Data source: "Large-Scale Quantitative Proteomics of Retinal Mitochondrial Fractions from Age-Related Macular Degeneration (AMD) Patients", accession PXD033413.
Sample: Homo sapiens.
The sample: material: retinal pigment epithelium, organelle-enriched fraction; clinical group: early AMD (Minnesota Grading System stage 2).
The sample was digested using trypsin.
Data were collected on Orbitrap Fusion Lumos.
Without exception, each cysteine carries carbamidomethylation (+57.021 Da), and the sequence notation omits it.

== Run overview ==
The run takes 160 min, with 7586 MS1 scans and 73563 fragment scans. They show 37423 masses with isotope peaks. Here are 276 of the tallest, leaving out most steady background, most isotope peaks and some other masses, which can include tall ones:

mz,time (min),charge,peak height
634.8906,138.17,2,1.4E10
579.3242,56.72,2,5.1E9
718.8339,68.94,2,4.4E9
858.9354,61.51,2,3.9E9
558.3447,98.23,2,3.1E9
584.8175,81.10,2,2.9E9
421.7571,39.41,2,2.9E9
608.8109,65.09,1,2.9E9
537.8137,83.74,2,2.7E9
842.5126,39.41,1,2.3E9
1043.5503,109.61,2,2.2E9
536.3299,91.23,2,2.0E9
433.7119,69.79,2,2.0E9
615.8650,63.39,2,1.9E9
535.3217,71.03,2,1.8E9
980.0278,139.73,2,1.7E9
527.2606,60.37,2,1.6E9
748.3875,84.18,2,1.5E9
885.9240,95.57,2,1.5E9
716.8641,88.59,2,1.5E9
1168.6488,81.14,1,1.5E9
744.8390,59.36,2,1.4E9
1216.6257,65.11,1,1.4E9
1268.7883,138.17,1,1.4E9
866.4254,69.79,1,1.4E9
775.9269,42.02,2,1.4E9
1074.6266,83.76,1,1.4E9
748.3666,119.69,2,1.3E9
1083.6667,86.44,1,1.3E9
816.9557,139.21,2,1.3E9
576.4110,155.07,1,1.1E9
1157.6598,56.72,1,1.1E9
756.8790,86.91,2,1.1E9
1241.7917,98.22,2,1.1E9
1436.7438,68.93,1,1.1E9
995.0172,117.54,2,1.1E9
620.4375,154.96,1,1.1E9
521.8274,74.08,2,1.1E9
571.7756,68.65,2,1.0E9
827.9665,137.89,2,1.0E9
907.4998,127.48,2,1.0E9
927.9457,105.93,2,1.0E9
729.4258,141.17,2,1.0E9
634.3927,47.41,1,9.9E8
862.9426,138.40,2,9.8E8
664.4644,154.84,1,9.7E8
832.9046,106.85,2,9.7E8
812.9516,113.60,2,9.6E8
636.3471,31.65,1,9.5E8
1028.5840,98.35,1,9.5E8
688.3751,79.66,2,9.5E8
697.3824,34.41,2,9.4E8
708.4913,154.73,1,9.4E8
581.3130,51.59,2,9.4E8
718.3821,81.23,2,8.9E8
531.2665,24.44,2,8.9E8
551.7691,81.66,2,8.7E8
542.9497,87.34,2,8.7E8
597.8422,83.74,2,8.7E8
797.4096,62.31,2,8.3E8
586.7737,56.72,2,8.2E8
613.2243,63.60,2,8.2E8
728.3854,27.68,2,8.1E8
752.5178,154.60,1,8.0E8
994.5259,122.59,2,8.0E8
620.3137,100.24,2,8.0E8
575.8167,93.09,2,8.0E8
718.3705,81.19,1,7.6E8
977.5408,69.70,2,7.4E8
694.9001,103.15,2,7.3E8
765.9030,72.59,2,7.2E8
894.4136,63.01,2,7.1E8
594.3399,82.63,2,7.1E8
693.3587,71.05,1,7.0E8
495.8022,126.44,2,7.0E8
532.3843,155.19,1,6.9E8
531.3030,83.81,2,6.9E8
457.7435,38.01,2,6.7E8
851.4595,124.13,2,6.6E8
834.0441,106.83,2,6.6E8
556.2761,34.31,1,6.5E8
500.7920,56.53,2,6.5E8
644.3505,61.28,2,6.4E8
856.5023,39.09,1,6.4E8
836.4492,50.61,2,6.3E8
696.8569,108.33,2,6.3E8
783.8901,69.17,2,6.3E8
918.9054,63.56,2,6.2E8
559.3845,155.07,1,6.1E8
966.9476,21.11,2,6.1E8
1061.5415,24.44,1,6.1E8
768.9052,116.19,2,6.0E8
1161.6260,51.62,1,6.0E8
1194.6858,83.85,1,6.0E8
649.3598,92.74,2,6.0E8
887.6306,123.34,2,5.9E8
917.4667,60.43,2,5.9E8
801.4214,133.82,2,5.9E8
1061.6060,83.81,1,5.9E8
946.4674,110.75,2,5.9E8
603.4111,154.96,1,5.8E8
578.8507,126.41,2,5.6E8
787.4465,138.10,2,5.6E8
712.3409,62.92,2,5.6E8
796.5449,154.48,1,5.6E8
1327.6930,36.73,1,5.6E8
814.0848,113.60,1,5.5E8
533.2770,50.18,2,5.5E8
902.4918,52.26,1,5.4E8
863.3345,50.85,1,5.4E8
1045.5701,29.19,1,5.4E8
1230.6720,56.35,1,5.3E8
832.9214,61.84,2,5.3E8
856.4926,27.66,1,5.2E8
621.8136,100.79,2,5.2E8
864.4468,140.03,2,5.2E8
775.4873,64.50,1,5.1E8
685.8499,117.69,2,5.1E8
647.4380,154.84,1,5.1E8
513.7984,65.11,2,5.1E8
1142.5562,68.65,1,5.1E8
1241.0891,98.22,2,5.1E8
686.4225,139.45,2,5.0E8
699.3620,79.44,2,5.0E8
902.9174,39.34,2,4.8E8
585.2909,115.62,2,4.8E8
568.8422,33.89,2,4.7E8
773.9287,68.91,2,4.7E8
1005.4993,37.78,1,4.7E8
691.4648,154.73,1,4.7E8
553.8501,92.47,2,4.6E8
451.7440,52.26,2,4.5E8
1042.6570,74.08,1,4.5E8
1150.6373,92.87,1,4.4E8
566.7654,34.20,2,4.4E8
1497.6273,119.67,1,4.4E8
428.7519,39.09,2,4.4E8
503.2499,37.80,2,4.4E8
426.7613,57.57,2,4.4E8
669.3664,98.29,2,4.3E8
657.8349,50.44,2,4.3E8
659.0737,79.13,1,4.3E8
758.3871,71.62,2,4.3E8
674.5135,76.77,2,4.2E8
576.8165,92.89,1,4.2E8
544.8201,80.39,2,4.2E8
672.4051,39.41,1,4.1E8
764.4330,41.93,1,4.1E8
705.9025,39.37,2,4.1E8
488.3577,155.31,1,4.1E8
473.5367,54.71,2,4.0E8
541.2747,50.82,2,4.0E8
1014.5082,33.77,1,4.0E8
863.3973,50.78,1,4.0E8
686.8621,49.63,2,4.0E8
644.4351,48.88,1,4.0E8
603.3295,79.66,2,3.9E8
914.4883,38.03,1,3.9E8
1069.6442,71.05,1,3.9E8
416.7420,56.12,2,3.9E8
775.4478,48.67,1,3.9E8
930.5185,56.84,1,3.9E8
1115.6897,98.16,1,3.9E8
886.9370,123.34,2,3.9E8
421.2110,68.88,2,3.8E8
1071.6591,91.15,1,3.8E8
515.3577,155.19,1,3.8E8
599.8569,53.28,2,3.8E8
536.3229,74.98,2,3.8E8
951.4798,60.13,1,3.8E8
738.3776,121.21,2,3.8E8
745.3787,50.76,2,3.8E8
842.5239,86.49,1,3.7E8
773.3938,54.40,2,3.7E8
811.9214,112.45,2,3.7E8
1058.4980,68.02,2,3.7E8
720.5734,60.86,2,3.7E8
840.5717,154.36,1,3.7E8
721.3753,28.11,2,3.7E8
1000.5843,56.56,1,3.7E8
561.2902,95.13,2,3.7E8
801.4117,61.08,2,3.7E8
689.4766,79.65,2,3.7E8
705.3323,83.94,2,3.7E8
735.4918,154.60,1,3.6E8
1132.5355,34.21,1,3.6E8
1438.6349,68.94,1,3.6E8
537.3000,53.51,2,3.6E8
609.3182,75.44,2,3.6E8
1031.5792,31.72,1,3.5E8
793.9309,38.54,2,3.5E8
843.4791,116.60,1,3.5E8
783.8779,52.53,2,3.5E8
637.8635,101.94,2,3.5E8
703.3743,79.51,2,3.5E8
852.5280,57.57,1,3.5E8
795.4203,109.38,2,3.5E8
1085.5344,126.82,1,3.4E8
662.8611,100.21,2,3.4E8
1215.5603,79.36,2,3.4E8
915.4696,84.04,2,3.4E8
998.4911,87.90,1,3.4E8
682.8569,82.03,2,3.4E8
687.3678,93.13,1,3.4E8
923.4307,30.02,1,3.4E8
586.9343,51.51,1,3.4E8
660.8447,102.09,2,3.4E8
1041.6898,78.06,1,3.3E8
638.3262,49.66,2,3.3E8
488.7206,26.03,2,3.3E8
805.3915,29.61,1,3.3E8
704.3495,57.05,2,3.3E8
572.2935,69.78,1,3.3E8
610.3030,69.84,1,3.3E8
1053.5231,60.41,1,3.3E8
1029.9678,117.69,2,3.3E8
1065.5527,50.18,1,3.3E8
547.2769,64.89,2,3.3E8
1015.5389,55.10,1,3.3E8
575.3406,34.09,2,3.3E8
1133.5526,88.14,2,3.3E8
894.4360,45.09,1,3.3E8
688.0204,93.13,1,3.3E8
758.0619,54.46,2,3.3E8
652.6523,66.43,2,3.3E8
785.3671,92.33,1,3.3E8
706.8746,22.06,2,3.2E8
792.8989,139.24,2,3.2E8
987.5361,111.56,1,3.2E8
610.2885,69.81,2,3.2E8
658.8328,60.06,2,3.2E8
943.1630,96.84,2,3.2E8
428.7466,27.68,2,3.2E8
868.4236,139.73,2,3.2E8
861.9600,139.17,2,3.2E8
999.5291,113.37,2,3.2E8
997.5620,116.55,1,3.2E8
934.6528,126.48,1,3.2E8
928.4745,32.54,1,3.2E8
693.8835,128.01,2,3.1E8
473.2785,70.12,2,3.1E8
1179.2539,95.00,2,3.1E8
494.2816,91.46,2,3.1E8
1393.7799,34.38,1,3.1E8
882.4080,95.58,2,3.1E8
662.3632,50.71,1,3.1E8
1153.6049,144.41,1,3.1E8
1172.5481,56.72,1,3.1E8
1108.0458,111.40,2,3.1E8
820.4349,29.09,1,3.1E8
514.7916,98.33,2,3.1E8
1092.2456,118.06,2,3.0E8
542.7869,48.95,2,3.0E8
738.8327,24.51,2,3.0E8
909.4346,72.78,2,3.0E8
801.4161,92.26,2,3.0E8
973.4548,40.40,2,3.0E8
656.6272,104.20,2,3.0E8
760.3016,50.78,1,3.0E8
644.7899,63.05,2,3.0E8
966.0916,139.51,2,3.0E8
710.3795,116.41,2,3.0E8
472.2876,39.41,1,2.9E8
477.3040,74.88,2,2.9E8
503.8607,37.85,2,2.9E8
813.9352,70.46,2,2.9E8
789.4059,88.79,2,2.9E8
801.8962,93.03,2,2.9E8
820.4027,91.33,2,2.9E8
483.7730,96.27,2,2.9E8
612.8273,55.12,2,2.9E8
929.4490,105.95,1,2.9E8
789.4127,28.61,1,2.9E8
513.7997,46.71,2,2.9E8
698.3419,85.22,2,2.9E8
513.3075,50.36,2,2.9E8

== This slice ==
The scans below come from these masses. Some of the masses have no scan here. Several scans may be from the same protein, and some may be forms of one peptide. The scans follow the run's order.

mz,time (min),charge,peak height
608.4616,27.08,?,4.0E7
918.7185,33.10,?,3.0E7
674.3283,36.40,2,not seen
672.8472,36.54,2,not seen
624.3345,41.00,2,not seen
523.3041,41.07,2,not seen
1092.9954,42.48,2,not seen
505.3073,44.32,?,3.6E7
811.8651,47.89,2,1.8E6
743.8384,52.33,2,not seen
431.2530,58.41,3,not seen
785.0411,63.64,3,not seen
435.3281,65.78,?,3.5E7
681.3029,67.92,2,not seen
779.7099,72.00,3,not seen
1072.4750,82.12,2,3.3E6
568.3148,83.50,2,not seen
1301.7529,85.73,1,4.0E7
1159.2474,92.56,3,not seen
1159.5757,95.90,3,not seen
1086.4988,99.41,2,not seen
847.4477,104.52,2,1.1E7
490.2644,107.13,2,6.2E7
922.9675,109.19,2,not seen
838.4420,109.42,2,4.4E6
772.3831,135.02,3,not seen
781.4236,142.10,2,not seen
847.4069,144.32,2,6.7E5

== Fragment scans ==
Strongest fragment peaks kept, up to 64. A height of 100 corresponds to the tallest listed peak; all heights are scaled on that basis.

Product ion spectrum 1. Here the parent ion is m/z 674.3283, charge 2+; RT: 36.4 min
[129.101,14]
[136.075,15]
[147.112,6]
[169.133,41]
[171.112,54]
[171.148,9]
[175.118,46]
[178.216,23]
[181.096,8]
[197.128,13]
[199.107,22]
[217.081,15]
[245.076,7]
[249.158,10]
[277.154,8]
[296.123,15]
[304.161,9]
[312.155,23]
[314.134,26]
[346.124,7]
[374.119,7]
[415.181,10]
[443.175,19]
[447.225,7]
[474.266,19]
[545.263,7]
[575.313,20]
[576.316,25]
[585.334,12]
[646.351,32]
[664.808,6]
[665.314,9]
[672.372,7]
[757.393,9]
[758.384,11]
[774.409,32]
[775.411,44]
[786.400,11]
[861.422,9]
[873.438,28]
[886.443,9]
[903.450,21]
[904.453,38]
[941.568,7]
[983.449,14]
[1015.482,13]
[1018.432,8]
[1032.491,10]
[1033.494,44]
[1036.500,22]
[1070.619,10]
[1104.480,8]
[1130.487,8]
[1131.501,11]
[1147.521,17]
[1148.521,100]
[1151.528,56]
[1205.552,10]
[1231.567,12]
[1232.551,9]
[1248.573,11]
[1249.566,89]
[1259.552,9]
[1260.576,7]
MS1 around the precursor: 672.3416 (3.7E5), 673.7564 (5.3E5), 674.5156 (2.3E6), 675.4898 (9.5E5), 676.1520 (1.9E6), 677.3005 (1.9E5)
Fragment assignments:
175.118	y1+ +R
585.334	y5+
786.400	y7+ +NS
873.438	y8+ +S
1036.500	y9+ +Y
1151.528	y10+ +D
197.128	b2+ +PV
312.155	b3+ +D
169.133	a2+
296.123	internal SPE-H2O
314.134	internal SPE
136.075	imm(Y)
Sequence: PVDYSNSPEALR
Match confidence: 99%
From: Very long chain fatty acid elongase 1 (ELOVL1, Q9BW60)

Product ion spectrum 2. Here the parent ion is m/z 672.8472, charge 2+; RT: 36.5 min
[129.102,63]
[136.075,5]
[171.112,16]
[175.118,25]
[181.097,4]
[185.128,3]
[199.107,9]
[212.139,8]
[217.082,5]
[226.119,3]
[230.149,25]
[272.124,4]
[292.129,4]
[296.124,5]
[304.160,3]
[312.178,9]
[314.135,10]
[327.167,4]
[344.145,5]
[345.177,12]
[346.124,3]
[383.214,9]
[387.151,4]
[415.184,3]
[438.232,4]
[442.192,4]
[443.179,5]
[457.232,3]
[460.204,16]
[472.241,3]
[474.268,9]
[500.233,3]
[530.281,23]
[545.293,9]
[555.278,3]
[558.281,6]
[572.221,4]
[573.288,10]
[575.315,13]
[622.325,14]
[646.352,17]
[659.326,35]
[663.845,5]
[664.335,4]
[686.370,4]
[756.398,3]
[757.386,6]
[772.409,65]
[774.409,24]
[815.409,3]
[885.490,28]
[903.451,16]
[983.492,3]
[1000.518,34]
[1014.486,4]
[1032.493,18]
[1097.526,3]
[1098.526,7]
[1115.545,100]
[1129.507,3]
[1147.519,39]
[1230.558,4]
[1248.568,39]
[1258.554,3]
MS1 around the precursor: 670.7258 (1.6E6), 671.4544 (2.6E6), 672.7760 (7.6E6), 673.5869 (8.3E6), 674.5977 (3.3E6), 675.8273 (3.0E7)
Fragment assignments:
175.118	y1+ +R
312.178	y2+ +H
383.214	y3+ +A
530.281	y4+ +F
659.326	y5+ +E
772.409	y6+ +I
885.490	y7+ +I
1000.518	y8+ +D
1115.545	y9+ +D
558.281	y9++
622.325	y10++ +K
230.149	b2+ +TK
345.177	b3+ +D
460.204	b4+ +D
573.288	b5+ +I
686.370	b6+ +I
815.409	b7+ +E
983.492	y8-NH3+
1097.526	y9-H2O+
1098.526	y9-NH3+
212.139	b2-H2O+
327.167	b3-H2O+
442.192	b4-H2O+
443.179	b4-NH3+
555.278	b5-H2O+
545.293	a5+
663.845	precursor-H2O++
664.335	precursor-NH3++
344.145	internal DDI
457.232	internal DDII
472.241	internal KDDI
Sequence: TKDDIIEFAHR
Match confidence: 99%
From: Protein disulfide-isomerase TMX3 (TMX3, Q96JJ7)

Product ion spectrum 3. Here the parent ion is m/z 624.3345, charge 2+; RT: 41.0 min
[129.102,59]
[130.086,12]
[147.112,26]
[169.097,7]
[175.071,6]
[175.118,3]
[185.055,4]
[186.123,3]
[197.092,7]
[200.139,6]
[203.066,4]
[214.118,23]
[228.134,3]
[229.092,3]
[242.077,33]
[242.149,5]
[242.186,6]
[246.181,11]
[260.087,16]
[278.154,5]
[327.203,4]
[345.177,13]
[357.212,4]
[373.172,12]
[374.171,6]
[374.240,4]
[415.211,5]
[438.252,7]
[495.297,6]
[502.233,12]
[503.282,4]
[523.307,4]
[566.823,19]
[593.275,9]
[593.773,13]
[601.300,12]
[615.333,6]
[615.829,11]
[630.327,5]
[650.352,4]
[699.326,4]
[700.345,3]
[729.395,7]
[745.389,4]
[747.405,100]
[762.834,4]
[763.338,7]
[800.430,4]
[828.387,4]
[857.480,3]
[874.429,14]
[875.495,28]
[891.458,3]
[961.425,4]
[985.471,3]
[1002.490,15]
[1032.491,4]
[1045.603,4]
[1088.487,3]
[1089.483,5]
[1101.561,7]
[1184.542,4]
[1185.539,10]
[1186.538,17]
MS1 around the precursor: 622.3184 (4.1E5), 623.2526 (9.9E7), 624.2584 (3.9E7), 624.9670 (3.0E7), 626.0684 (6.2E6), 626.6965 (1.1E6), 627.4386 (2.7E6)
Fragment assignments:
147.112	y1+ +K
246.181	y2+ +V
374.240	y3+ +Q
503.282	y4+ +E
650.352	y5+ +F
747.405	y6+ +P
875.495	y7+ +K
438.252	y7++
1045.603	y9+ +GL
523.307	y9++
566.823	y10++ +S
203.066	b2+ +DS
260.087	b3+ +G
373.172	b4+ +L
745.389	b7+ +KPF
874.429	b8+ +E
1002.490	b9+ +Q
1101.561	b10+ +V
129.102	y1-H2O+
130.086	y1-NH3+
357.212	y3-NH3+
729.395	y6-H2O+
857.480	y7-H2O+
185.055	b2-H2O+
242.077	b3-H2O+
985.471	b9-NH3+
175.071	a2+
345.177	a4+
615.333	precursor-H2O++
615.829	precursor-NH3++
200.139	internal QV-CO
228.134	internal QV
242.186	internal LK
374.171	internal PFE
502.233	internal PFEQ
601.300	internal PFEQV
Sequence: DSGLKPFEQVK
Match confidence: 99%
From: Long-chain-fatty-acid--CoA ligase 1 (ACSL1, P33121)

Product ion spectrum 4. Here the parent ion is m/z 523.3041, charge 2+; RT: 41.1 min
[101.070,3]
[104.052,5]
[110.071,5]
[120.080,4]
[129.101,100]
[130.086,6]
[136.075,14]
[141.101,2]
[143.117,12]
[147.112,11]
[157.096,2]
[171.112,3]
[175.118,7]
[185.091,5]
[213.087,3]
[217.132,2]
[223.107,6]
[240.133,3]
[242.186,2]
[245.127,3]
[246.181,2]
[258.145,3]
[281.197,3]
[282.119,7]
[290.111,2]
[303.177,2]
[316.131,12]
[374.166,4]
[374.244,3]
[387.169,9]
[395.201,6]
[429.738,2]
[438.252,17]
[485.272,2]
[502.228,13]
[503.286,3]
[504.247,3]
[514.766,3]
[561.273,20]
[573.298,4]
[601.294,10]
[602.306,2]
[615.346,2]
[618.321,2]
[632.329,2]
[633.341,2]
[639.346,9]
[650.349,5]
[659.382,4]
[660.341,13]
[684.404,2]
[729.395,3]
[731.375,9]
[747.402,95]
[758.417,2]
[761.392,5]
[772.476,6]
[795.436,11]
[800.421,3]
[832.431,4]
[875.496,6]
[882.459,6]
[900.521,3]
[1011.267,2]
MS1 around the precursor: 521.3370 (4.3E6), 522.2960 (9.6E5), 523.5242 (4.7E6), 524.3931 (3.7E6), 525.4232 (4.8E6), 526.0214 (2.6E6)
Relative to scan 3, the neutral mass is about 202.06 Da lighter. Recurring here: that scan's y1+, y2+, y3+, y4+, y5+, y6+, y7+ and y7++. Moved by the same mass: that scan's b4+ to 171.112 (b2+ here), b9+ to 800.421 (b7+ here).
Fragment assignments:
147.112	y1+ +K
246.181	y2+ +V
374.244	y3+ +Q
503.286	y4+ +E
650.349	y5+ +F
747.402	y6+ +P
875.496	y7+ +K
438.252	y7++
171.112	b2+ +GL
800.421	b7+
129.101	y1-H2O+
130.086	y1-NH3+
485.272	y4-H2O+
632.329	y5-H2O+
729.395	y6-H2O+
429.738	y7-NH3++
281.197	b3-H2O+
882.459	b8-NH3+
143.117	a2+
502.228	internal PFEQ
504.247	internal FEQV
601.294	internal PFEQV
101.070	imm(Q)
120.080	imm(F)
Sequence: GLKPFEQVK
Match confidence: 99%
From: Long-chain-fatty-acid--CoA ligase 1 (ACSL1, P33121)

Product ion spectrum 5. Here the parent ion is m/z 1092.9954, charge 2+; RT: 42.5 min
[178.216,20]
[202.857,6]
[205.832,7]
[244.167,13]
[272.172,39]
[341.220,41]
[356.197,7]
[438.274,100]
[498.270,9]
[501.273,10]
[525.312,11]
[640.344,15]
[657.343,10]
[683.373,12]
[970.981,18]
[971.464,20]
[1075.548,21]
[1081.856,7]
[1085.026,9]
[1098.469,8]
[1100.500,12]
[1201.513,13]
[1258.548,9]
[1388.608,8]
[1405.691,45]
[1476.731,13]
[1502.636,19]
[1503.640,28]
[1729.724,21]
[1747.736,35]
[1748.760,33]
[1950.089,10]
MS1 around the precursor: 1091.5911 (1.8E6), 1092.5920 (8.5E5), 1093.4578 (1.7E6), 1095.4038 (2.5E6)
Fragment assignments:
244.167	y2+ +PK
341.220	y3+ +P
438.274	y4+ +P
525.312	y5+ +S
683.373	y7+ +AS
970.981	y19++
1100.500	b10+
1201.513	b11+ +T
1258.548	b12+ +G
1502.636	b14+ +ED
1747.736	b17+ +ASS
1729.724	b17-H2O+
1503.640	b14+ M+1
Sequence: [Acetyl]-SDEREVAEAATGEDASSPPPK
Match confidence: 90%
From: Synaptic vesicle membrane protein VAT-1 homolog (VAT1, Q99536)

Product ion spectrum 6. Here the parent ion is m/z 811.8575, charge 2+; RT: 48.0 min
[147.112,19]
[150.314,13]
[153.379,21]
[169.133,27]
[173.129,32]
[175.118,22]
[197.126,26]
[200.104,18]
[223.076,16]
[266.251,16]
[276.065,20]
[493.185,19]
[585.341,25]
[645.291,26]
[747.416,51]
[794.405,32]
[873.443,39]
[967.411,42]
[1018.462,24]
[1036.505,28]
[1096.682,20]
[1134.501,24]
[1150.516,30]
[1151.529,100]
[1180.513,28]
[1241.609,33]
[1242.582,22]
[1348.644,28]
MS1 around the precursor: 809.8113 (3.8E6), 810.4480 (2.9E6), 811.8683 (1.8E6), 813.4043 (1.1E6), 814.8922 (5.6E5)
Relative to scan 1, the neutral mass is about 275.06 Da heavier. Shared peaks include that scan's y1+, y5+, y8+, y9+ and y10+.
Fragment assignments:
175.118	y1+ +R
585.341	y5+
873.443	y8+ +SNS
1036.505	y9+ +Y
1151.529	y10+ +D
276.065	b2+ +CD
1134.501	y10-NH3+
Sequence: CDPVDYSNSPEALR
Match confidence: 90%
From: Very long chain fatty acid elongase 1 (ELOVL1, Q9BW60)

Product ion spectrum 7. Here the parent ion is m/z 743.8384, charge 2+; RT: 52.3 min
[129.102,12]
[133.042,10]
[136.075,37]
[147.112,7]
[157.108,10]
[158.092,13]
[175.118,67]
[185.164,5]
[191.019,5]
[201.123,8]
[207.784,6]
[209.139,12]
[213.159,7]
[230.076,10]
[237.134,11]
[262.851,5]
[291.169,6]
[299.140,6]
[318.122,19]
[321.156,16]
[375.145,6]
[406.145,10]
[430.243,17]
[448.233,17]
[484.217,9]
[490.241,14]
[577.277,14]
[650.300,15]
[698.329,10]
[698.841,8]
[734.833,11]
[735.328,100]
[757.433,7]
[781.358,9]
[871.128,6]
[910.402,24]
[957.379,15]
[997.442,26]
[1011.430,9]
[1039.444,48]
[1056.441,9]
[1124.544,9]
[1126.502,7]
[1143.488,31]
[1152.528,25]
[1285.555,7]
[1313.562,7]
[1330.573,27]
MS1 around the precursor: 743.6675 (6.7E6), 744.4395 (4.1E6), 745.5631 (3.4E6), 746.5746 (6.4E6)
Fragment assignments:
175.118	y1+ +R
448.233	y3+ +LC
577.277	y4+ +E
997.442	y8+
1330.573	y11+ +GFE
490.241	b4+
781.358	b7+ +GSF
910.402	b8+ +E
1039.444	b9+ +E
1152.528	b10+ +L
157.108	y1-H2O+
158.092	y1-NH3+
318.122	y2-NH3+
1313.562	y11-NH3+
734.833	precursor-H2O++
735.328	precursor-NH3++
133.042	imm(C(cam))
Sequence: RGFEGSFEELCR
Match confidence: 99%
From: Long-chain-fatty-acid--CoA ligase 1 (ACSL1, P33121)

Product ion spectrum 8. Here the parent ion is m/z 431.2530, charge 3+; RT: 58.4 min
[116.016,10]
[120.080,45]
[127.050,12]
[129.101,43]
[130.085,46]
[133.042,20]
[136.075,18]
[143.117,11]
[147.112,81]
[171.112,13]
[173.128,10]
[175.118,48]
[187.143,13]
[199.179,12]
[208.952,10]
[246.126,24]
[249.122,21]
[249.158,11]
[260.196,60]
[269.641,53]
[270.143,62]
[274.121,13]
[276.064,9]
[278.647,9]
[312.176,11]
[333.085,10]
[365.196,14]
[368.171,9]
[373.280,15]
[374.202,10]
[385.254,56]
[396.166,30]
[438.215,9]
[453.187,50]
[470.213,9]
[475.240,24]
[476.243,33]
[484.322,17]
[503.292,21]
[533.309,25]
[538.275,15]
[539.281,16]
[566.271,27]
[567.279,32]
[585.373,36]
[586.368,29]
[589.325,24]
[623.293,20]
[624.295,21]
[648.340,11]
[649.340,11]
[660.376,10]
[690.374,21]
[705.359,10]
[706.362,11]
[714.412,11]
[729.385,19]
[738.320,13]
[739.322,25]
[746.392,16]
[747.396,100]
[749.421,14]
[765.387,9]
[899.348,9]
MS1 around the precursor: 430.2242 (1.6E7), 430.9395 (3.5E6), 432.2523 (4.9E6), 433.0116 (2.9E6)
Fragment assignments:
175.118	y1+ +R
385.254	y3+ +PL
484.322	y4+ +V
567.279	b5+
Sequence: TQHLSLQVPLR
Match confidence: 90%
From: Bridge-like lipid transfer protein family member 1 (BLTP1, Q2LD37)

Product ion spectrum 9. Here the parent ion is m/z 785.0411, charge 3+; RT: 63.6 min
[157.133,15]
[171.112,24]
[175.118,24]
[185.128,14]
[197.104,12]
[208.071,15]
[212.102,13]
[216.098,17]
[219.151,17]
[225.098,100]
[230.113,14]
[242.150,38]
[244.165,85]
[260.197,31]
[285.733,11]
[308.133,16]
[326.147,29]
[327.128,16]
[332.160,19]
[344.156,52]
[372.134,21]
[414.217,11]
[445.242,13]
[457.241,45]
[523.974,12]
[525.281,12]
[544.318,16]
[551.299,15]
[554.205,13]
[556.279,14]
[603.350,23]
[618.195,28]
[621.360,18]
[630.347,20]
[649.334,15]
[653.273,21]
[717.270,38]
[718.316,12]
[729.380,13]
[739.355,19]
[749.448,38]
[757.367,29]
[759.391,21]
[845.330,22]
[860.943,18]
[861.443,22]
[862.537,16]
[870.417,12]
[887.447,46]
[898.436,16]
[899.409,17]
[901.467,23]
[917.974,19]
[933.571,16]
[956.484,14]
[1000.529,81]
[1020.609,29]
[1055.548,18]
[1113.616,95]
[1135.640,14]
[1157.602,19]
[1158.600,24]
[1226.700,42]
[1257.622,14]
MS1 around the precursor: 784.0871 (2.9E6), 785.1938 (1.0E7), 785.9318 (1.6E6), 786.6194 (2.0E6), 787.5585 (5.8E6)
Fragment assignments:
260.197	y2+ +LK
621.360	y5+ +DFV
749.448	y6+ +K
862.537	y7+ +I
933.571	y8+ +A
1020.609	y9+ +S
1135.640	y10+ +D
225.098	b2+ +SH
372.134	b3+ +M[Oxidation]
618.195	b5+ +MD
717.270	b6+ +V
845.330	b7+ +Q
603.350	y5-H2O+
308.133	b3-CH4SO+
554.205	b5-CH4SO+
653.273	b6-CH4SO+
197.104	a2+
Sequence: SHM[Oxidation]MDVQGSTQDSAIKDFVLK
Match confidence: 90%
Alternative assignments: SHMM[Oxidation]DVQGSTQDSAIKDFVLK - 10%
The site of the modification is ambiguous.
From: Protein disulfide-isomerase A4 (PDIA4, P13667)
Likely co-fragmented peptide: NTQIIIQEESGIPK, charge 2, m/z 785.43; its peaks: b2+ 216.098, y2+ 244.165, b3+ 344.156, b4+ 457.241, y6+ 630.347, y7+ 759.391, y8+ 887.447, y9+ 1000.529, y10+ 1113.616, y11+ 1226.700

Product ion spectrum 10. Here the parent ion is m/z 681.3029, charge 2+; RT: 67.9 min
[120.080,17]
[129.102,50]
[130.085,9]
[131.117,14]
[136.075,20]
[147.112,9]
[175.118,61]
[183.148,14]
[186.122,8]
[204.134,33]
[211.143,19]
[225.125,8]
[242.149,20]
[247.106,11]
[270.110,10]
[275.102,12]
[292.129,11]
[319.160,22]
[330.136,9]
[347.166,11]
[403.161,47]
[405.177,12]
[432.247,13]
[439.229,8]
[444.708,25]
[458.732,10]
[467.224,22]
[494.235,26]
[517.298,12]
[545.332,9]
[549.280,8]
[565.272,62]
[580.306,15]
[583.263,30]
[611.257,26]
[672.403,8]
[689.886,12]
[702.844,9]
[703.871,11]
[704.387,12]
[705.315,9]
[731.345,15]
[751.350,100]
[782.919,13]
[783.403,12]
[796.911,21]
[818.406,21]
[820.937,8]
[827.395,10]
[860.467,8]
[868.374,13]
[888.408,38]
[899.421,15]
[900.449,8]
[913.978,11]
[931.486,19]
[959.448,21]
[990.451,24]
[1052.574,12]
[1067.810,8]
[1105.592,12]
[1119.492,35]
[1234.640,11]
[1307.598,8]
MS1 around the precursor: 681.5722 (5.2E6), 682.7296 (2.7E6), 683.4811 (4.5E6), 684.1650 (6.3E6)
Fragment assignments:
175.118	y1+ +R
347.166	y3+ +GD
494.235	y4+ +F
565.272	y5+ +A
751.350	y6+ +W
888.408	y7+ +H
444.708	y7++
959.448	y8+ +A
275.102	b2+ +[Gln->pyro-Glu]-QY
403.161	b3+ +Q
611.257	b5+ +AH
868.374	b7+ +WA
330.136	y3-NH3+
247.106	a2+
583.263	a5+
292.129	internal YQ
120.080	imm(F)
136.075	imm(Y)
Sequence: [Gln->pyro-Glu]-QYQAHWAFGDR
Match confidence: 99%
From: Proline dehydrogenase 1, mitochondrial (PRODH, O43272)
Likely co-fragmented peptide: KENDFALIIDGK, charge 2, m/z 681.87; its peaks: y1+ 147.112, y2+ 204.134, y3+ 319.160, y4+ 432.247, y5+ 545.332, b6+ 705.315, b7+ 818.406, b8+ 931.486, y10+ 1105.592

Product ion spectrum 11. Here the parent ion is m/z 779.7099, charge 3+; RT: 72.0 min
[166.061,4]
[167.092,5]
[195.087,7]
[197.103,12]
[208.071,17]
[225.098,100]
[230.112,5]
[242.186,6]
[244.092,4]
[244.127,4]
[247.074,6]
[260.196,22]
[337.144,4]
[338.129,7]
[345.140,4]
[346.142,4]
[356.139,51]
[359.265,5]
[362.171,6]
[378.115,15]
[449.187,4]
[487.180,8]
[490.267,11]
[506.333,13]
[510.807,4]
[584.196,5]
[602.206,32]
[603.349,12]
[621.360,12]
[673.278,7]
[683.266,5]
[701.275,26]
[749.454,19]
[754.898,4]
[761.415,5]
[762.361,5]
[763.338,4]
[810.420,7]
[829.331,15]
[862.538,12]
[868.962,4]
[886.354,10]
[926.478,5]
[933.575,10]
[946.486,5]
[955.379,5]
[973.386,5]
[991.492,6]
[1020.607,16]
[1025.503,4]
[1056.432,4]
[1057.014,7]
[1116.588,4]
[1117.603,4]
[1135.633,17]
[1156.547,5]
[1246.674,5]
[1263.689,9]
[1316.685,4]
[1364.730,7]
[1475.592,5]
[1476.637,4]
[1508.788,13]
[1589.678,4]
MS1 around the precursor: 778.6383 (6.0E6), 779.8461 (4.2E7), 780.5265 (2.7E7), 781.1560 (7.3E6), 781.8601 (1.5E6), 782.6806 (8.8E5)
Against scan 9, this peptide measures about 15.99 Da lighter. Recurring here: that scan's b2+, y2+, y5+, y6+, y7+, y8+, y9+ and y10+. Moved by the same mass: scan 9's b3+ to 356.139, b5+ to 602.206, b6+ to 701.275, b7+ to 829.331.
Fragment assignments:
260.196	y2+ +LK
359.265	y3+ +V
506.333	y4+ +F
621.360	y5+ +D
749.454	y6+ +K
862.538	y7+ +I
933.575	y8+ +A
1020.607	y9+ +S
510.807	y9++
1135.633	y10+ +D
1263.689	y11+ +Q
1364.730	y12+ +T
1508.788	y14+ +GS
754.898	y14++
991.492	y18++
1057.014	y19++ +M
225.098	b2+ +SH
356.139	b3+ +M
487.180	b4+ +M
244.092	b4++
602.206	b5+ +D
701.275	b6+ +V
829.331	b7+ +Q
886.354	b8+ +G
973.386	b9+ +S
1475.592	b14+
242.186	y2-H2O+
603.349	y5-H2O+
1246.674	y11-NH3+
810.420	y15-NH3++
338.129	b3-H2O+
584.196	b5-H2O+
683.266	b6-H2O+
955.379	b9-H2O+
197.103	a2+
673.278	a6+
230.112	internal TQ
244.127	internal KD
247.074	internal MD
345.140	internal TQD
346.142	internal MDV
362.171	internal DFV
378.115	internal MMD
490.267	internal KDFV
Sequence: SHMMDVQGSTQDSAIKDFVLK
Match confidence: 99%
From: Protein disulfide-isomerase A4 (PDIA4, P13667)

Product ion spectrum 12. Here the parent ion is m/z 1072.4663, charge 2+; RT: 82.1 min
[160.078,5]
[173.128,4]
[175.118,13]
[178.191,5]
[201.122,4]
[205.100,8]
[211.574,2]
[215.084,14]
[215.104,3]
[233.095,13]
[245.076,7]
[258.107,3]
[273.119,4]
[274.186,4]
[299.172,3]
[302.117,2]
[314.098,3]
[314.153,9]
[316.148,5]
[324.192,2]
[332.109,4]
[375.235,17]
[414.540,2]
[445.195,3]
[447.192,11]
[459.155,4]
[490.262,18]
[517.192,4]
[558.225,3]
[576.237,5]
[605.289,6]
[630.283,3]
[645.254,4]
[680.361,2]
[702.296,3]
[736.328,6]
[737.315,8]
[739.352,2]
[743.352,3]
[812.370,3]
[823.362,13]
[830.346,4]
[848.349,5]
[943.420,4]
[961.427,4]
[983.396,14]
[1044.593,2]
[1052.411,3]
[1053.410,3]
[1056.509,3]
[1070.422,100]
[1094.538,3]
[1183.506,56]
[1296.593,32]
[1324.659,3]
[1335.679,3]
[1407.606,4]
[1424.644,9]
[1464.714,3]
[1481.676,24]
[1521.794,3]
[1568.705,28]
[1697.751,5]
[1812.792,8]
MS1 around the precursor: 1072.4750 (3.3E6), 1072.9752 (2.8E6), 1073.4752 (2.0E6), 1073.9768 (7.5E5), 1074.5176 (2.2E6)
Fragment assignments:
175.118	y1+ +R
274.186	y2+ +V
375.235	y3+ +T
490.262	y4+ +D
605.289	y5+ +D
736.328	y6+ +M
823.362	y7+ +S
983.396	y8+ +C
1070.422	y9+ +S
1183.506	y10+ +I
1296.593	y11+ +L
1424.644	y12+ +Q
1481.676	y13+ +G
1568.705	y14+ +S
1697.751	y15+ +E
1812.792	y16+ +D
233.095	b2+ +MT
447.192	b4+ +VD
576.237	b5+ +E
848.349	b8+ +SGQ
961.427	b9+ +L
1052.411	y9-H2O+
1053.410	y9-NH3+
1407.606	y12-NH3+
215.084	b2-H2O+
314.153	b3-H2O+
558.225	b5-H2O+
645.254	b6-H2O+
830.346	b8-H2O+
943.420	b9-H2O+
1056.509	b10-H2O+
205.100	a2+
173.128	internal TV-CO
201.122	internal TV
215.104	internal VD
245.076	internal DE
273.119	internal SGQ
299.172	internal GQL
314.098	internal DES-H2O
316.148	internal TVD
332.109	internal DES
445.195	internal TVDE
Sequence: MTVDESGQLISCSMDDTVR
Match confidence: 99%
From: WD repeat-containing protein 1 (WDR1, O75083)

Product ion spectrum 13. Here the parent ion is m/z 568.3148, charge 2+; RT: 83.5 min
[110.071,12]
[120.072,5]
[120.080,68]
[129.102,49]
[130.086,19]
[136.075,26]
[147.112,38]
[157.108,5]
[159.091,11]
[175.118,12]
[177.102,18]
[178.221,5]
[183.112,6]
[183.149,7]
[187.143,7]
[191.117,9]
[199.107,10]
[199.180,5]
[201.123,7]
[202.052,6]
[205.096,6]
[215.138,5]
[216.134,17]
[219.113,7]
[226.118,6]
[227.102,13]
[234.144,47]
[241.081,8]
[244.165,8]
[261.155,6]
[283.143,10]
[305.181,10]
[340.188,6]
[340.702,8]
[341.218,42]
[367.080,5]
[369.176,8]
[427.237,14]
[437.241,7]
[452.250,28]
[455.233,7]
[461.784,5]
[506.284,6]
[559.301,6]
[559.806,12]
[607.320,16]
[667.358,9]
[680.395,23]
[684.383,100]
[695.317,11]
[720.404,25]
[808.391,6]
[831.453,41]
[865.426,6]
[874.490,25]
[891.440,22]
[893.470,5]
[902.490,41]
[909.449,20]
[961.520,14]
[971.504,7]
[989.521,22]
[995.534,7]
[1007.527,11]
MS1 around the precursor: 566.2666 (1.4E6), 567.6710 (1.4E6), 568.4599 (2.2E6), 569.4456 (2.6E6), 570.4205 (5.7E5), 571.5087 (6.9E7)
Fragment assignments:
147.112	y1+ +K
234.144	y2+ +S
305.181	y3+ +A
452.250	y4+ +F
684.383	b5+
831.453	b6+ +F
902.490	b7+ +A
989.521	b8+ +S
129.102	y1-H2O+
130.086	y1-NH3+
216.134	y2-H2O+
961.520	y8-H2O+
667.358	b5-NH3+
971.504	b8-H2O+
874.490	a7+
559.806	precursor-NH3++
191.117	internal FA-CO
219.113	internal FA
120.080	imm(F)
159.091	imm(W)
Sequence: RWLLDFASK
Match confidence: 98%
From: Long-chain-fatty-acid--CoA ligase 1 (ACSL1, P33121)

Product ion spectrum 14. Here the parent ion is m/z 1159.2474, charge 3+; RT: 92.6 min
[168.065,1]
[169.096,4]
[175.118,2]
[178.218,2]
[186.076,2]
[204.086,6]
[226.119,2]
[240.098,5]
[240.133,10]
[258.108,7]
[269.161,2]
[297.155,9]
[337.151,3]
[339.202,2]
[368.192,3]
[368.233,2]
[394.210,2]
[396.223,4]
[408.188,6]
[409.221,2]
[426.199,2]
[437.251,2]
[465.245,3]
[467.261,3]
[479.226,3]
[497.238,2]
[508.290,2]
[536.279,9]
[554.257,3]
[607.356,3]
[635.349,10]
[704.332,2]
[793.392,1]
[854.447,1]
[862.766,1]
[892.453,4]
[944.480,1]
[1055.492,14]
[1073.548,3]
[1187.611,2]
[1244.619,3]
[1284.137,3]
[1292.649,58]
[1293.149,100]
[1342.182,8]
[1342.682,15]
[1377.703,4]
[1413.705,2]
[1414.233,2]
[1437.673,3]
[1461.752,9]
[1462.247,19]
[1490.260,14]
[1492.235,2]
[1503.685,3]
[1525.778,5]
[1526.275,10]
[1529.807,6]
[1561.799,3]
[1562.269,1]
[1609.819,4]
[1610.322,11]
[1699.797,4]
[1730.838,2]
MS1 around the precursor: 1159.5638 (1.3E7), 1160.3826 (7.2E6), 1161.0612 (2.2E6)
Fragment assignments:
175.118	y1+ +R
409.221	y3+ +AY
1055.492	y9+
1437.673	y13+
1730.838	y16+ +PPV
1292.649	y26++
1342.182	y27++ +V
1377.703	y28++ +A
1461.752	y30++ +PA
1490.260	y31++ +G
1525.778	y32++ +A
1609.819	y34++ +PA
1073.548	y34+++
258.108	b2+ +EQ
426.199	b4+ +PA
497.238	b5+ +A
554.257	b6+ +G
793.392	b9+ +PAA
892.453	b10+ +V
1284.137	y26-NH3++
240.098	b2-H2O+
337.151	b3-H2O+
408.188	b4-H2O+
479.226	b5-H2O+
704.332	b8-H2O+
226.119	internal AGP
240.133	internal PAA
297.155	internal QPA
339.202	internal PAAV
368.192	internal QPAA
394.210	internal PAAGP
465.245	internal PAAGPA
1293.149	y26++ M+1
1342.682	y27++ M+1
1462.247	y30++ M+1
1526.275	y32++ M+1
1610.322	y34++ M+1
Sequence: EQPAAGPAAVPGGGSATAVRPPVPAVDFGNAQEAYR
Match confidence: 90%
From: Proline dehydrogenase 1, mitochondrial (PRODH, O43272)

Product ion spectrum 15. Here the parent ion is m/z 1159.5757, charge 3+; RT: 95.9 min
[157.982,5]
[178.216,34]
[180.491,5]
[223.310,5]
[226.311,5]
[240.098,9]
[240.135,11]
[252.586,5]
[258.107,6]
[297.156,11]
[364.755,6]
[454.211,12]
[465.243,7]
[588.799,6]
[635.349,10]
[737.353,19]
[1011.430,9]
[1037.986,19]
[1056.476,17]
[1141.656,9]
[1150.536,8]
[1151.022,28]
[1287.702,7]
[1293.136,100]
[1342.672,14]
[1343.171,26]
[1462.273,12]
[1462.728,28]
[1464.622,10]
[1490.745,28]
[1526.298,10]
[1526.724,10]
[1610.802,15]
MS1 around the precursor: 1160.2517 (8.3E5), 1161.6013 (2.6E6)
Relative to scan 14, the neutral mass is about 0.98 Da heavier. Shared peaks include scan 14's b2+. Moved by the same mass, divided by the ion's charge: that scan's y9+ to 1056.476, y26++ to 1293.136, y27++ to 1342.672.
Fragment assignments:
737.353	y6+
1056.476	y9+ +FGN[Deamidated]
1293.136	y26++
1342.672	y27++ +V
258.107	b2+ +EQ
1490.745	b18+
240.098	b2-H2O+
1462.728	a18+
240.135	internal PAA
297.156	internal QPA
465.243	internal PAAGPA
1343.171	y27++ M+1
Sequence: EQPAAGPAAVPGGGSATAVRPPVPAVDFGN[Deamidated]AQEAYR
Match confidence: 55%
Alternative assignments: another sequence or form - 45%
From: Proline dehydrogenase 1, mitochondrial (PRODH, O43272), if the peptide is right

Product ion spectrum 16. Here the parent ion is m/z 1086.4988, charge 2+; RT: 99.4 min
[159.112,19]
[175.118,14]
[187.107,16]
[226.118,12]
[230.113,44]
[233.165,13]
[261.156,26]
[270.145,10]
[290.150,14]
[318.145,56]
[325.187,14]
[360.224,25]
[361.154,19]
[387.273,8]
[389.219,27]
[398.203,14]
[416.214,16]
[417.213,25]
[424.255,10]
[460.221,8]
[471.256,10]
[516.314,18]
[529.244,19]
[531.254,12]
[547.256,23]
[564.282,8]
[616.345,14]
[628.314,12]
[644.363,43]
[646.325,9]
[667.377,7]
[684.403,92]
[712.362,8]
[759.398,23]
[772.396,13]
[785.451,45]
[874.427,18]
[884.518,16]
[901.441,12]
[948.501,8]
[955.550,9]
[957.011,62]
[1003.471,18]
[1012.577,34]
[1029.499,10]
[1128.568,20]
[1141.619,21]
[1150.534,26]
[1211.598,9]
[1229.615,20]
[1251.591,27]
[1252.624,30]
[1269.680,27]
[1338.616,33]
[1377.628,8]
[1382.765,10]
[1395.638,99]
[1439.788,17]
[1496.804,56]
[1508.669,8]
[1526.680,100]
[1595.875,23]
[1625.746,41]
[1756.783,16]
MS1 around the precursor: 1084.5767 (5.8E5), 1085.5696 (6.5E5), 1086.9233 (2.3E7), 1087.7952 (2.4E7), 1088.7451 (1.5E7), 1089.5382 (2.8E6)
Fragment assignments:
175.118	y1+ +R
387.273	y3+ +VI
516.314	y4+ +E
644.363	y5+ +Q
759.398	y6+ +D
874.427	y7+ +D
1003.471	y8+ +E
1150.534	y9+ +F
1251.591	y10+ +T
1338.616	y11+ +S
1395.638	y12+ +G
1526.680	y13+ +M
1625.746	y14+ +V
1756.783	y15+ +M
187.107	b2+ +SV
416.214	b4+ +TQ
547.256	b5+ +M
646.325	b6+ +V
1377.628	y12-H2O+
1508.669	y13-H2O+
270.145	b3-H2O+
398.203	b4-H2O+
529.244	b5-H2O+
628.314	b6-H2O+
159.112	a2+
230.113	internal TQ
361.154	internal TQM
460.221	internal VTQM
Sequence: SVTQMVMGSTFEDDQEVIR
Match confidence: 99%
From: Cytochrome P450 20A1 (CYP20A1, Q6UW02)
Likely co-fragmented peptide: FLPGYVGGIQEGAVTPAGVVNK, charge 2, m/z 1087.08; its peaks: y2+ 261.156, y3+ 360.224, y7+ 684.403, y8+ 785.451, y9+ 884.518, y10+ 955.550, y11+ 1012.577, y12+ 1141.619, y13+ 1269.680, y14+ 1382.765, y15+ 1439.788, y16+ 1496.804, y17+ 1595.875

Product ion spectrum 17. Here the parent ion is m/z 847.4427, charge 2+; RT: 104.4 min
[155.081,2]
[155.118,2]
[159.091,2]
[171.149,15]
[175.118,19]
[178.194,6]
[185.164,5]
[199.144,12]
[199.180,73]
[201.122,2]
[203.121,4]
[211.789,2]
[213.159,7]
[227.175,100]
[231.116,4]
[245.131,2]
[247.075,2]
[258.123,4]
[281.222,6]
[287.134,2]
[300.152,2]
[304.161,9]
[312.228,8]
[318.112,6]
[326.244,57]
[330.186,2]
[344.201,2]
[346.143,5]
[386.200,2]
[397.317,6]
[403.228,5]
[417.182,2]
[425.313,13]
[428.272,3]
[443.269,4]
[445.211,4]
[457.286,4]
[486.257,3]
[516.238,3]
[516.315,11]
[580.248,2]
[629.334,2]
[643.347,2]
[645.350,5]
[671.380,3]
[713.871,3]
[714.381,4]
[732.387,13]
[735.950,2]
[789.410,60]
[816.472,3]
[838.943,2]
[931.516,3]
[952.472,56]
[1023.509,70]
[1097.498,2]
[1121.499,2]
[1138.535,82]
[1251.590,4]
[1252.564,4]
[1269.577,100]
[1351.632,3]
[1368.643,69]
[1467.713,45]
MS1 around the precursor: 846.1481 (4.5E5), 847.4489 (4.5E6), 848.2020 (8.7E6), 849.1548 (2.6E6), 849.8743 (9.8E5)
Fragment assignments:
175.118	y1+ +R
304.161	y2+ +E
403.228	y3+ +V
516.315	y4+ +L
645.350	y5+ +E
732.387	y6+ +S
789.410	y7+ +G
952.472	y8+ +Y
1023.509	y9+ +A
1138.535	y10+ +D
1269.577	y11+ +M
1368.643	y12+ +V
1467.713	y13+ +V
227.175	b2+ +II
326.244	b3+ +V
425.313	b4+ +V
671.380	b6+ +MD
287.134	y2-NH3+
386.200	y3-NH3+
714.381	y6-H2O+
1121.499	y10-NH3+
199.180	a2+
397.317	a4+
171.149	internal VV-CO
185.164	internal IV-CO
199.144	internal VV
203.121	internal VM-CO
213.159	internal IV
231.116	internal VM
247.075	internal MD
312.228	internal IVV
318.112	internal MDA
330.186	internal VVM
346.143	internal VMD
417.182	internal VMDA
443.269	internal IVVM
445.211	internal VVMD
Sequence: IIVVMDAYGSELVER
Match confidence: 99%
From: Long-chain-fatty-acid--CoA ligase 1 (ACSL1, P33121)

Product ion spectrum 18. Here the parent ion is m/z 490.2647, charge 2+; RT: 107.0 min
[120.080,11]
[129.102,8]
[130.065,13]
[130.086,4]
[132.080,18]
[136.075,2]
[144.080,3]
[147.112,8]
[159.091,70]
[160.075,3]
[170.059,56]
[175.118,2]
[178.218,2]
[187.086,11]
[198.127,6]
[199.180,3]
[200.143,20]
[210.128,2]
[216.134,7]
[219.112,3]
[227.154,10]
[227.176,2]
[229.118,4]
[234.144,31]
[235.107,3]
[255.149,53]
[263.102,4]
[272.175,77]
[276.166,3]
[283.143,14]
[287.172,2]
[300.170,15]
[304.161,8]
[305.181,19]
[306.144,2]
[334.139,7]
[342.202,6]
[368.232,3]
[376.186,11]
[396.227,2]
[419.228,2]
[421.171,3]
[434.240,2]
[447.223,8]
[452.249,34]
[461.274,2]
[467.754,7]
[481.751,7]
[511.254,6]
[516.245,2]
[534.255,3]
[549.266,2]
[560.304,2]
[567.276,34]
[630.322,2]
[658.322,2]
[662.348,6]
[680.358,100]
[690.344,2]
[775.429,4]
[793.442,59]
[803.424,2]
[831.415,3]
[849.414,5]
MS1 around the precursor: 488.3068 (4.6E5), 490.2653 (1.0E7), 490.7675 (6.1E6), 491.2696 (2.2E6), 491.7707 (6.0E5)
Against scan 13, the neutral mass is about 156.10 Da lighter. The peaks in common include scan 13's y1+, y2+, y3+ and y4+.
Fragment assignments:
147.112	y1+ +K
234.144	y2+ +S
305.181	y3+ +A
452.249	y4+ +F
567.276	y5+ +D
680.358	y6+ +L
793.442	y7+ +L
300.170	b2+ +WL
129.102	y1-H2O+
130.086	y1-NH3+
216.134	y2-H2O+
287.172	y3-H2O+
434.240	y4-H2O+
549.266	y5-H2O+
662.348	y6-H2O+
775.429	y7-H2O+
272.175	a2+
481.751	precursor-NH3++
199.180	internal LL-CO
219.112	internal FA
227.176	internal LL
229.118	internal LD
235.107	internal DF-CO
263.102	internal DF
306.144	internal FAS
334.139	internal DFA
342.202	internal LLD
376.186	internal LDF
421.171	internal DFAS
447.223	internal LDFA
120.080	imm(F)
159.091	imm(W)
Sequence: WLLDFASK
Match confidence: 99%
From: Long-chain-fatty-acid--CoA ligase 1 (ACSL1, P33121)

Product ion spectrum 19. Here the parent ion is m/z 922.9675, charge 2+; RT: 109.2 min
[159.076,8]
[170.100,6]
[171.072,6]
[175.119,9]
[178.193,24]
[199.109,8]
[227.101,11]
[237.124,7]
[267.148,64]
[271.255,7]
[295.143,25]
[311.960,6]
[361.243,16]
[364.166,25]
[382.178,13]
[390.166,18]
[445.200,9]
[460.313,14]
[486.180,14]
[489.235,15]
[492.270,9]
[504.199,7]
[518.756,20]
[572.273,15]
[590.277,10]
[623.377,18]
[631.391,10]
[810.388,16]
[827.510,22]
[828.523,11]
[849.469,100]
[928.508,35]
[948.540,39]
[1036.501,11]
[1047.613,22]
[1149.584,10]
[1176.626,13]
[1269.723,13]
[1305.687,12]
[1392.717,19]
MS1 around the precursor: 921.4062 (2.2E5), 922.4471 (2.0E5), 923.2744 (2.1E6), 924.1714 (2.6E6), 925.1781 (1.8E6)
Fragment assignments:
361.243	y3+ +TLK
460.313	y4+ +V
623.377	y5+ +Y
849.469	y7+ +PE
948.540	y8+ +V
1047.613	y9+ +V
1305.687	y11+ +EE
1392.717	y12+ +S
295.143	b2+ +FF
382.178	b3+ +S
364.166	b3-H2O+
267.148	a2+
159.076	internal SA
199.109	internal PE-CO
227.101	internal PE
390.166	internal PEY
489.235	internal VPEY
590.277	internal PEYVT
Sequence: FFSASEEVVPEYVTLK
Match confidence: 99%
From: Protein disulfide-isomerase TMX3 (TMX3, Q96JJ7)

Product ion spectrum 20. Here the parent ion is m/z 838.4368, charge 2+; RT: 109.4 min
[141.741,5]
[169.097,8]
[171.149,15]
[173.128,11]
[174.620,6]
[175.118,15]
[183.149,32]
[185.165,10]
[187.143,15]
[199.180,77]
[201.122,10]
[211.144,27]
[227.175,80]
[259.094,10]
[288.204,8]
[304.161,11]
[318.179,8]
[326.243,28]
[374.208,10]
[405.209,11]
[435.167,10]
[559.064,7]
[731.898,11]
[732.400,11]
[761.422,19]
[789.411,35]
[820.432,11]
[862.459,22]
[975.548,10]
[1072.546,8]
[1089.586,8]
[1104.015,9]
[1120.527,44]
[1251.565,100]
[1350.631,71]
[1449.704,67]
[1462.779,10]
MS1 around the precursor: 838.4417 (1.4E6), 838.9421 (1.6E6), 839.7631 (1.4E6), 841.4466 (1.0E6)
Compared with scan 17, this peptide measures about 18.01 Da lighter. The peaks in common include scan 17's b2+, b3+, y1+, y2+ and y7+. Moved by the same mass: scan 17's y10+ to 1120.527, y11+ to 1251.565, y12+ to 1350.631, y13+ to 1449.704.
Fragment assignments:
175.118	y1+ +R
304.161	y2+ +E
789.411	y7+
1120.527	y10+ +D[Dehydrated]AY
1251.565	y11+ +M
1350.631	y12+ +V
1449.704	y13+ +V
227.175	b2+ +II
326.243	b3+ +V
199.180	a2+
Sequence: IIVVMD[Dehydrated]AYGSELVER
Match confidence: 85%
Alternative assignments: another sequence or form - 15%
From: Long-chain-fatty-acid--CoA ligase 1 (ACSL1, P33121)

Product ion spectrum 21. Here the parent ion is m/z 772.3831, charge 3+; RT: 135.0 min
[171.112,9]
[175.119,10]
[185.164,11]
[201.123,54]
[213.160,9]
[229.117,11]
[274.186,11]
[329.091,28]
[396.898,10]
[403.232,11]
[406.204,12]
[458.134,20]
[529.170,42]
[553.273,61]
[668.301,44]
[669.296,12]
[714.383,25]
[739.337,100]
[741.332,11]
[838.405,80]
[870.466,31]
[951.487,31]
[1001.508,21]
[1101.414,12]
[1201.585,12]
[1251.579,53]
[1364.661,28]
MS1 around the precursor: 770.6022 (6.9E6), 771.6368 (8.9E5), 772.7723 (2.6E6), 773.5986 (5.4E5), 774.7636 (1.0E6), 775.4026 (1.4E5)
Fragment assignments:
175.119	y1+ +R
406.204	y4+ +SSG
553.273	y5+ +F
668.301	y6+ +D
739.337	y7+ +A
838.405	y8+ +V
951.487	y9+ +I
229.117	b2+ +DI
1251.579	b11+
1364.661	b12+ +I
201.123	a2+
171.112	internal VA
185.164	internal IV-CO
213.160	internal IV
Sequence: DIADTYKVETDIIVADFSSGR
Match confidence: 90%
From: Inactive hydroxysteroid dehydrogenase-like protein 1 (HSDL1, Q3SXM5)

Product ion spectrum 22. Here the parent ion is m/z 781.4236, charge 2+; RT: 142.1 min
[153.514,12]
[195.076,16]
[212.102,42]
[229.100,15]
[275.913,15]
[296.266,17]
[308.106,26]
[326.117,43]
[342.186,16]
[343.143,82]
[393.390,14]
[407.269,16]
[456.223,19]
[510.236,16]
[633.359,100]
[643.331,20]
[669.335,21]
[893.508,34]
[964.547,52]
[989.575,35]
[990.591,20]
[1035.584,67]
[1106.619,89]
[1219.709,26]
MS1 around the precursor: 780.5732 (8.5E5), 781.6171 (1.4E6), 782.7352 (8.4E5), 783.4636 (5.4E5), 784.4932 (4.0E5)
Fragment assignments:
407.269	y3+ +FLK
633.359	y5+ +PE
893.508	y7+ +LF
964.547	y8+ +A
1035.584	y9+ +A
1106.619	y10+ +A
1219.709	y11+ +L
212.102	b2+ +NP
343.143	b3+ +M
456.223	b4+ +L
669.335	b7+ +AAA
195.076	b2-NH3+
326.117	b3-NH3+
510.236	b5-NH3+
229.100	internal PM
342.186	internal PML
Sequence: NPMLAAALFPEFLK
Match confidence: 99%
From: FHF complex subunit HOOK-interacting protein 1A (FHIP1A, Q05DH4)

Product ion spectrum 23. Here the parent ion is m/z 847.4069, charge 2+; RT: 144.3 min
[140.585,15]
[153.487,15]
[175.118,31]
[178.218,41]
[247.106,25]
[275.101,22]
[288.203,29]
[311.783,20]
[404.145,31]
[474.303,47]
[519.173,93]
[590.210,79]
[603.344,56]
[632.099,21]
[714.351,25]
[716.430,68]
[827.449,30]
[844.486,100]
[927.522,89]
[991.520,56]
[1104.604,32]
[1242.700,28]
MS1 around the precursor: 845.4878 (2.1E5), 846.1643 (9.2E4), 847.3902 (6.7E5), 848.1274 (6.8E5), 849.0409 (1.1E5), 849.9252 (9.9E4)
Fragment assignments:
175.118	y1+ +R
288.203	y2+ +L
474.303	y4+ +SV
603.344	y5+ +E
716.430	y6+ +L
844.486	y7+ +Q
991.520	y8+ +M[Oxidation]
1104.604	y9+ +L
275.101	b2+ +[Gln->pyro-Glu]-QY
404.145	b3+ +E
519.173	b4+ +D
590.210	b5+ +A
827.449	y7-NH3+
927.522	y8-CH4SO+
247.106	a2+
Sequence: [Gln->pyro-Glu]-QYEDALM[Oxidation]QLESVLR
Match confidence: 99%
From: Cytochrome P450 20A1 (CYP20A1, Q6UW02)

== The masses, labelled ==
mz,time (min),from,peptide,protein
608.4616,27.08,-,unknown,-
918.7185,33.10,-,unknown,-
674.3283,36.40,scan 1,PVDYSNSPEALR,ELOVL1
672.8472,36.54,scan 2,TKDDIIEFAHR,TMX3
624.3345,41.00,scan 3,DSGLKPFEQVK,ACSL1
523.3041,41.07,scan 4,GLKPFEQVK,ACSL1
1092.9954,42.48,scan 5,[Acetyl]-SDEREVAEAATGEDASSPPPK,VAT1
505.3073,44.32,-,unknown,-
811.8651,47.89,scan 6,CDPVDYSNSPEALR,ELOVL1
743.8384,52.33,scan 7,RGFEGSFEELCR,ACSL1
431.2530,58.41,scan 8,TQHLSLQVPLR,BLTP1
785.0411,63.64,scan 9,SHM[Oxidation]MDVQGSTQDSAIKDFVLK (site uncertain),PDIA4
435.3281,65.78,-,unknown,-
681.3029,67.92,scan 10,[Gln->pyro-Glu]-QYQAHWAFGDR,PRODH
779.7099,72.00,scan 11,SHMMDVQGSTQDSAIKDFVLK,PDIA4
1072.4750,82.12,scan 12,MTVDESGQLISCSMDDTVR,WDR1
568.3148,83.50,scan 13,RWLLDFASK,ACSL1
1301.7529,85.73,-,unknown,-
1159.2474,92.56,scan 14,EQPAAGPAAVPGGGSATAVRPPVPAVDFGNAQEAYR,PRODH
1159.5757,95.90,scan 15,EQPAAGPAAVPGGGSATAVRPPVPAVDFGN[Deamidated]AQEAYR (uncertain),"PRODH, if the peptide is right"
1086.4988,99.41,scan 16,SVTQMVMGSTFEDDQEVIR,CYP20A1
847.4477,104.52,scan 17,IIVVMDAYGSELVER,ACSL1
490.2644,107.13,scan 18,WLLDFASK,ACSL1
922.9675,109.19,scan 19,FFSASEEVVPEYVTLK,TMX3
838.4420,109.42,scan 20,IIVVMD[Dehydrated]AYGSELVER,ACSL1
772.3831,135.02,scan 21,DIADTYKVETDIIVADFSSGR,HSDL1
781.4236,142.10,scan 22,NPMLAAALFPEFLK,FHIP1A
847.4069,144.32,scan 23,[Gln->pyro-Glu]-QYEDALM[Oxidation]QLESVLR,CYP20A1

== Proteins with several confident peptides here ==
- Scans 1 and 6: 2 peptides of Very long chain fatty acid elongase 1 (ELOVL1, Q9BW60). These scans cover residues 93-106 of its 279 residues.
- Scans 2 and 19: 2 peptides of Protein disulfide-isomerase TMX3 (TMX3, Q96JJ7). These scans cover residues 118-128 and 180-195 of its 454 residues.
- Scans 3, 4, 7, 13, 17, 18 and 20: 6 peptides of Long-chain-fatty-acid--CoA ligase 1 (ACSL1, P33121). These scans cover residues 223-237, 387-395, 615-626 and 644-654 of its 698 residues.
- Scans 10 and 14: 2 peptides of Proline dehydrogenase 1, mitochondrial (PRODH, O43272). These scans cover residues 28-63 and 180-190 of its 600 residues. Scan 15 may belong here too.
- Scans 16 and 23: 2 peptides of Cytochrome P450 20A1 (CYP20A1, Q6UW02). These scans cover residues 175-193 and 223-236 of its 462 residues.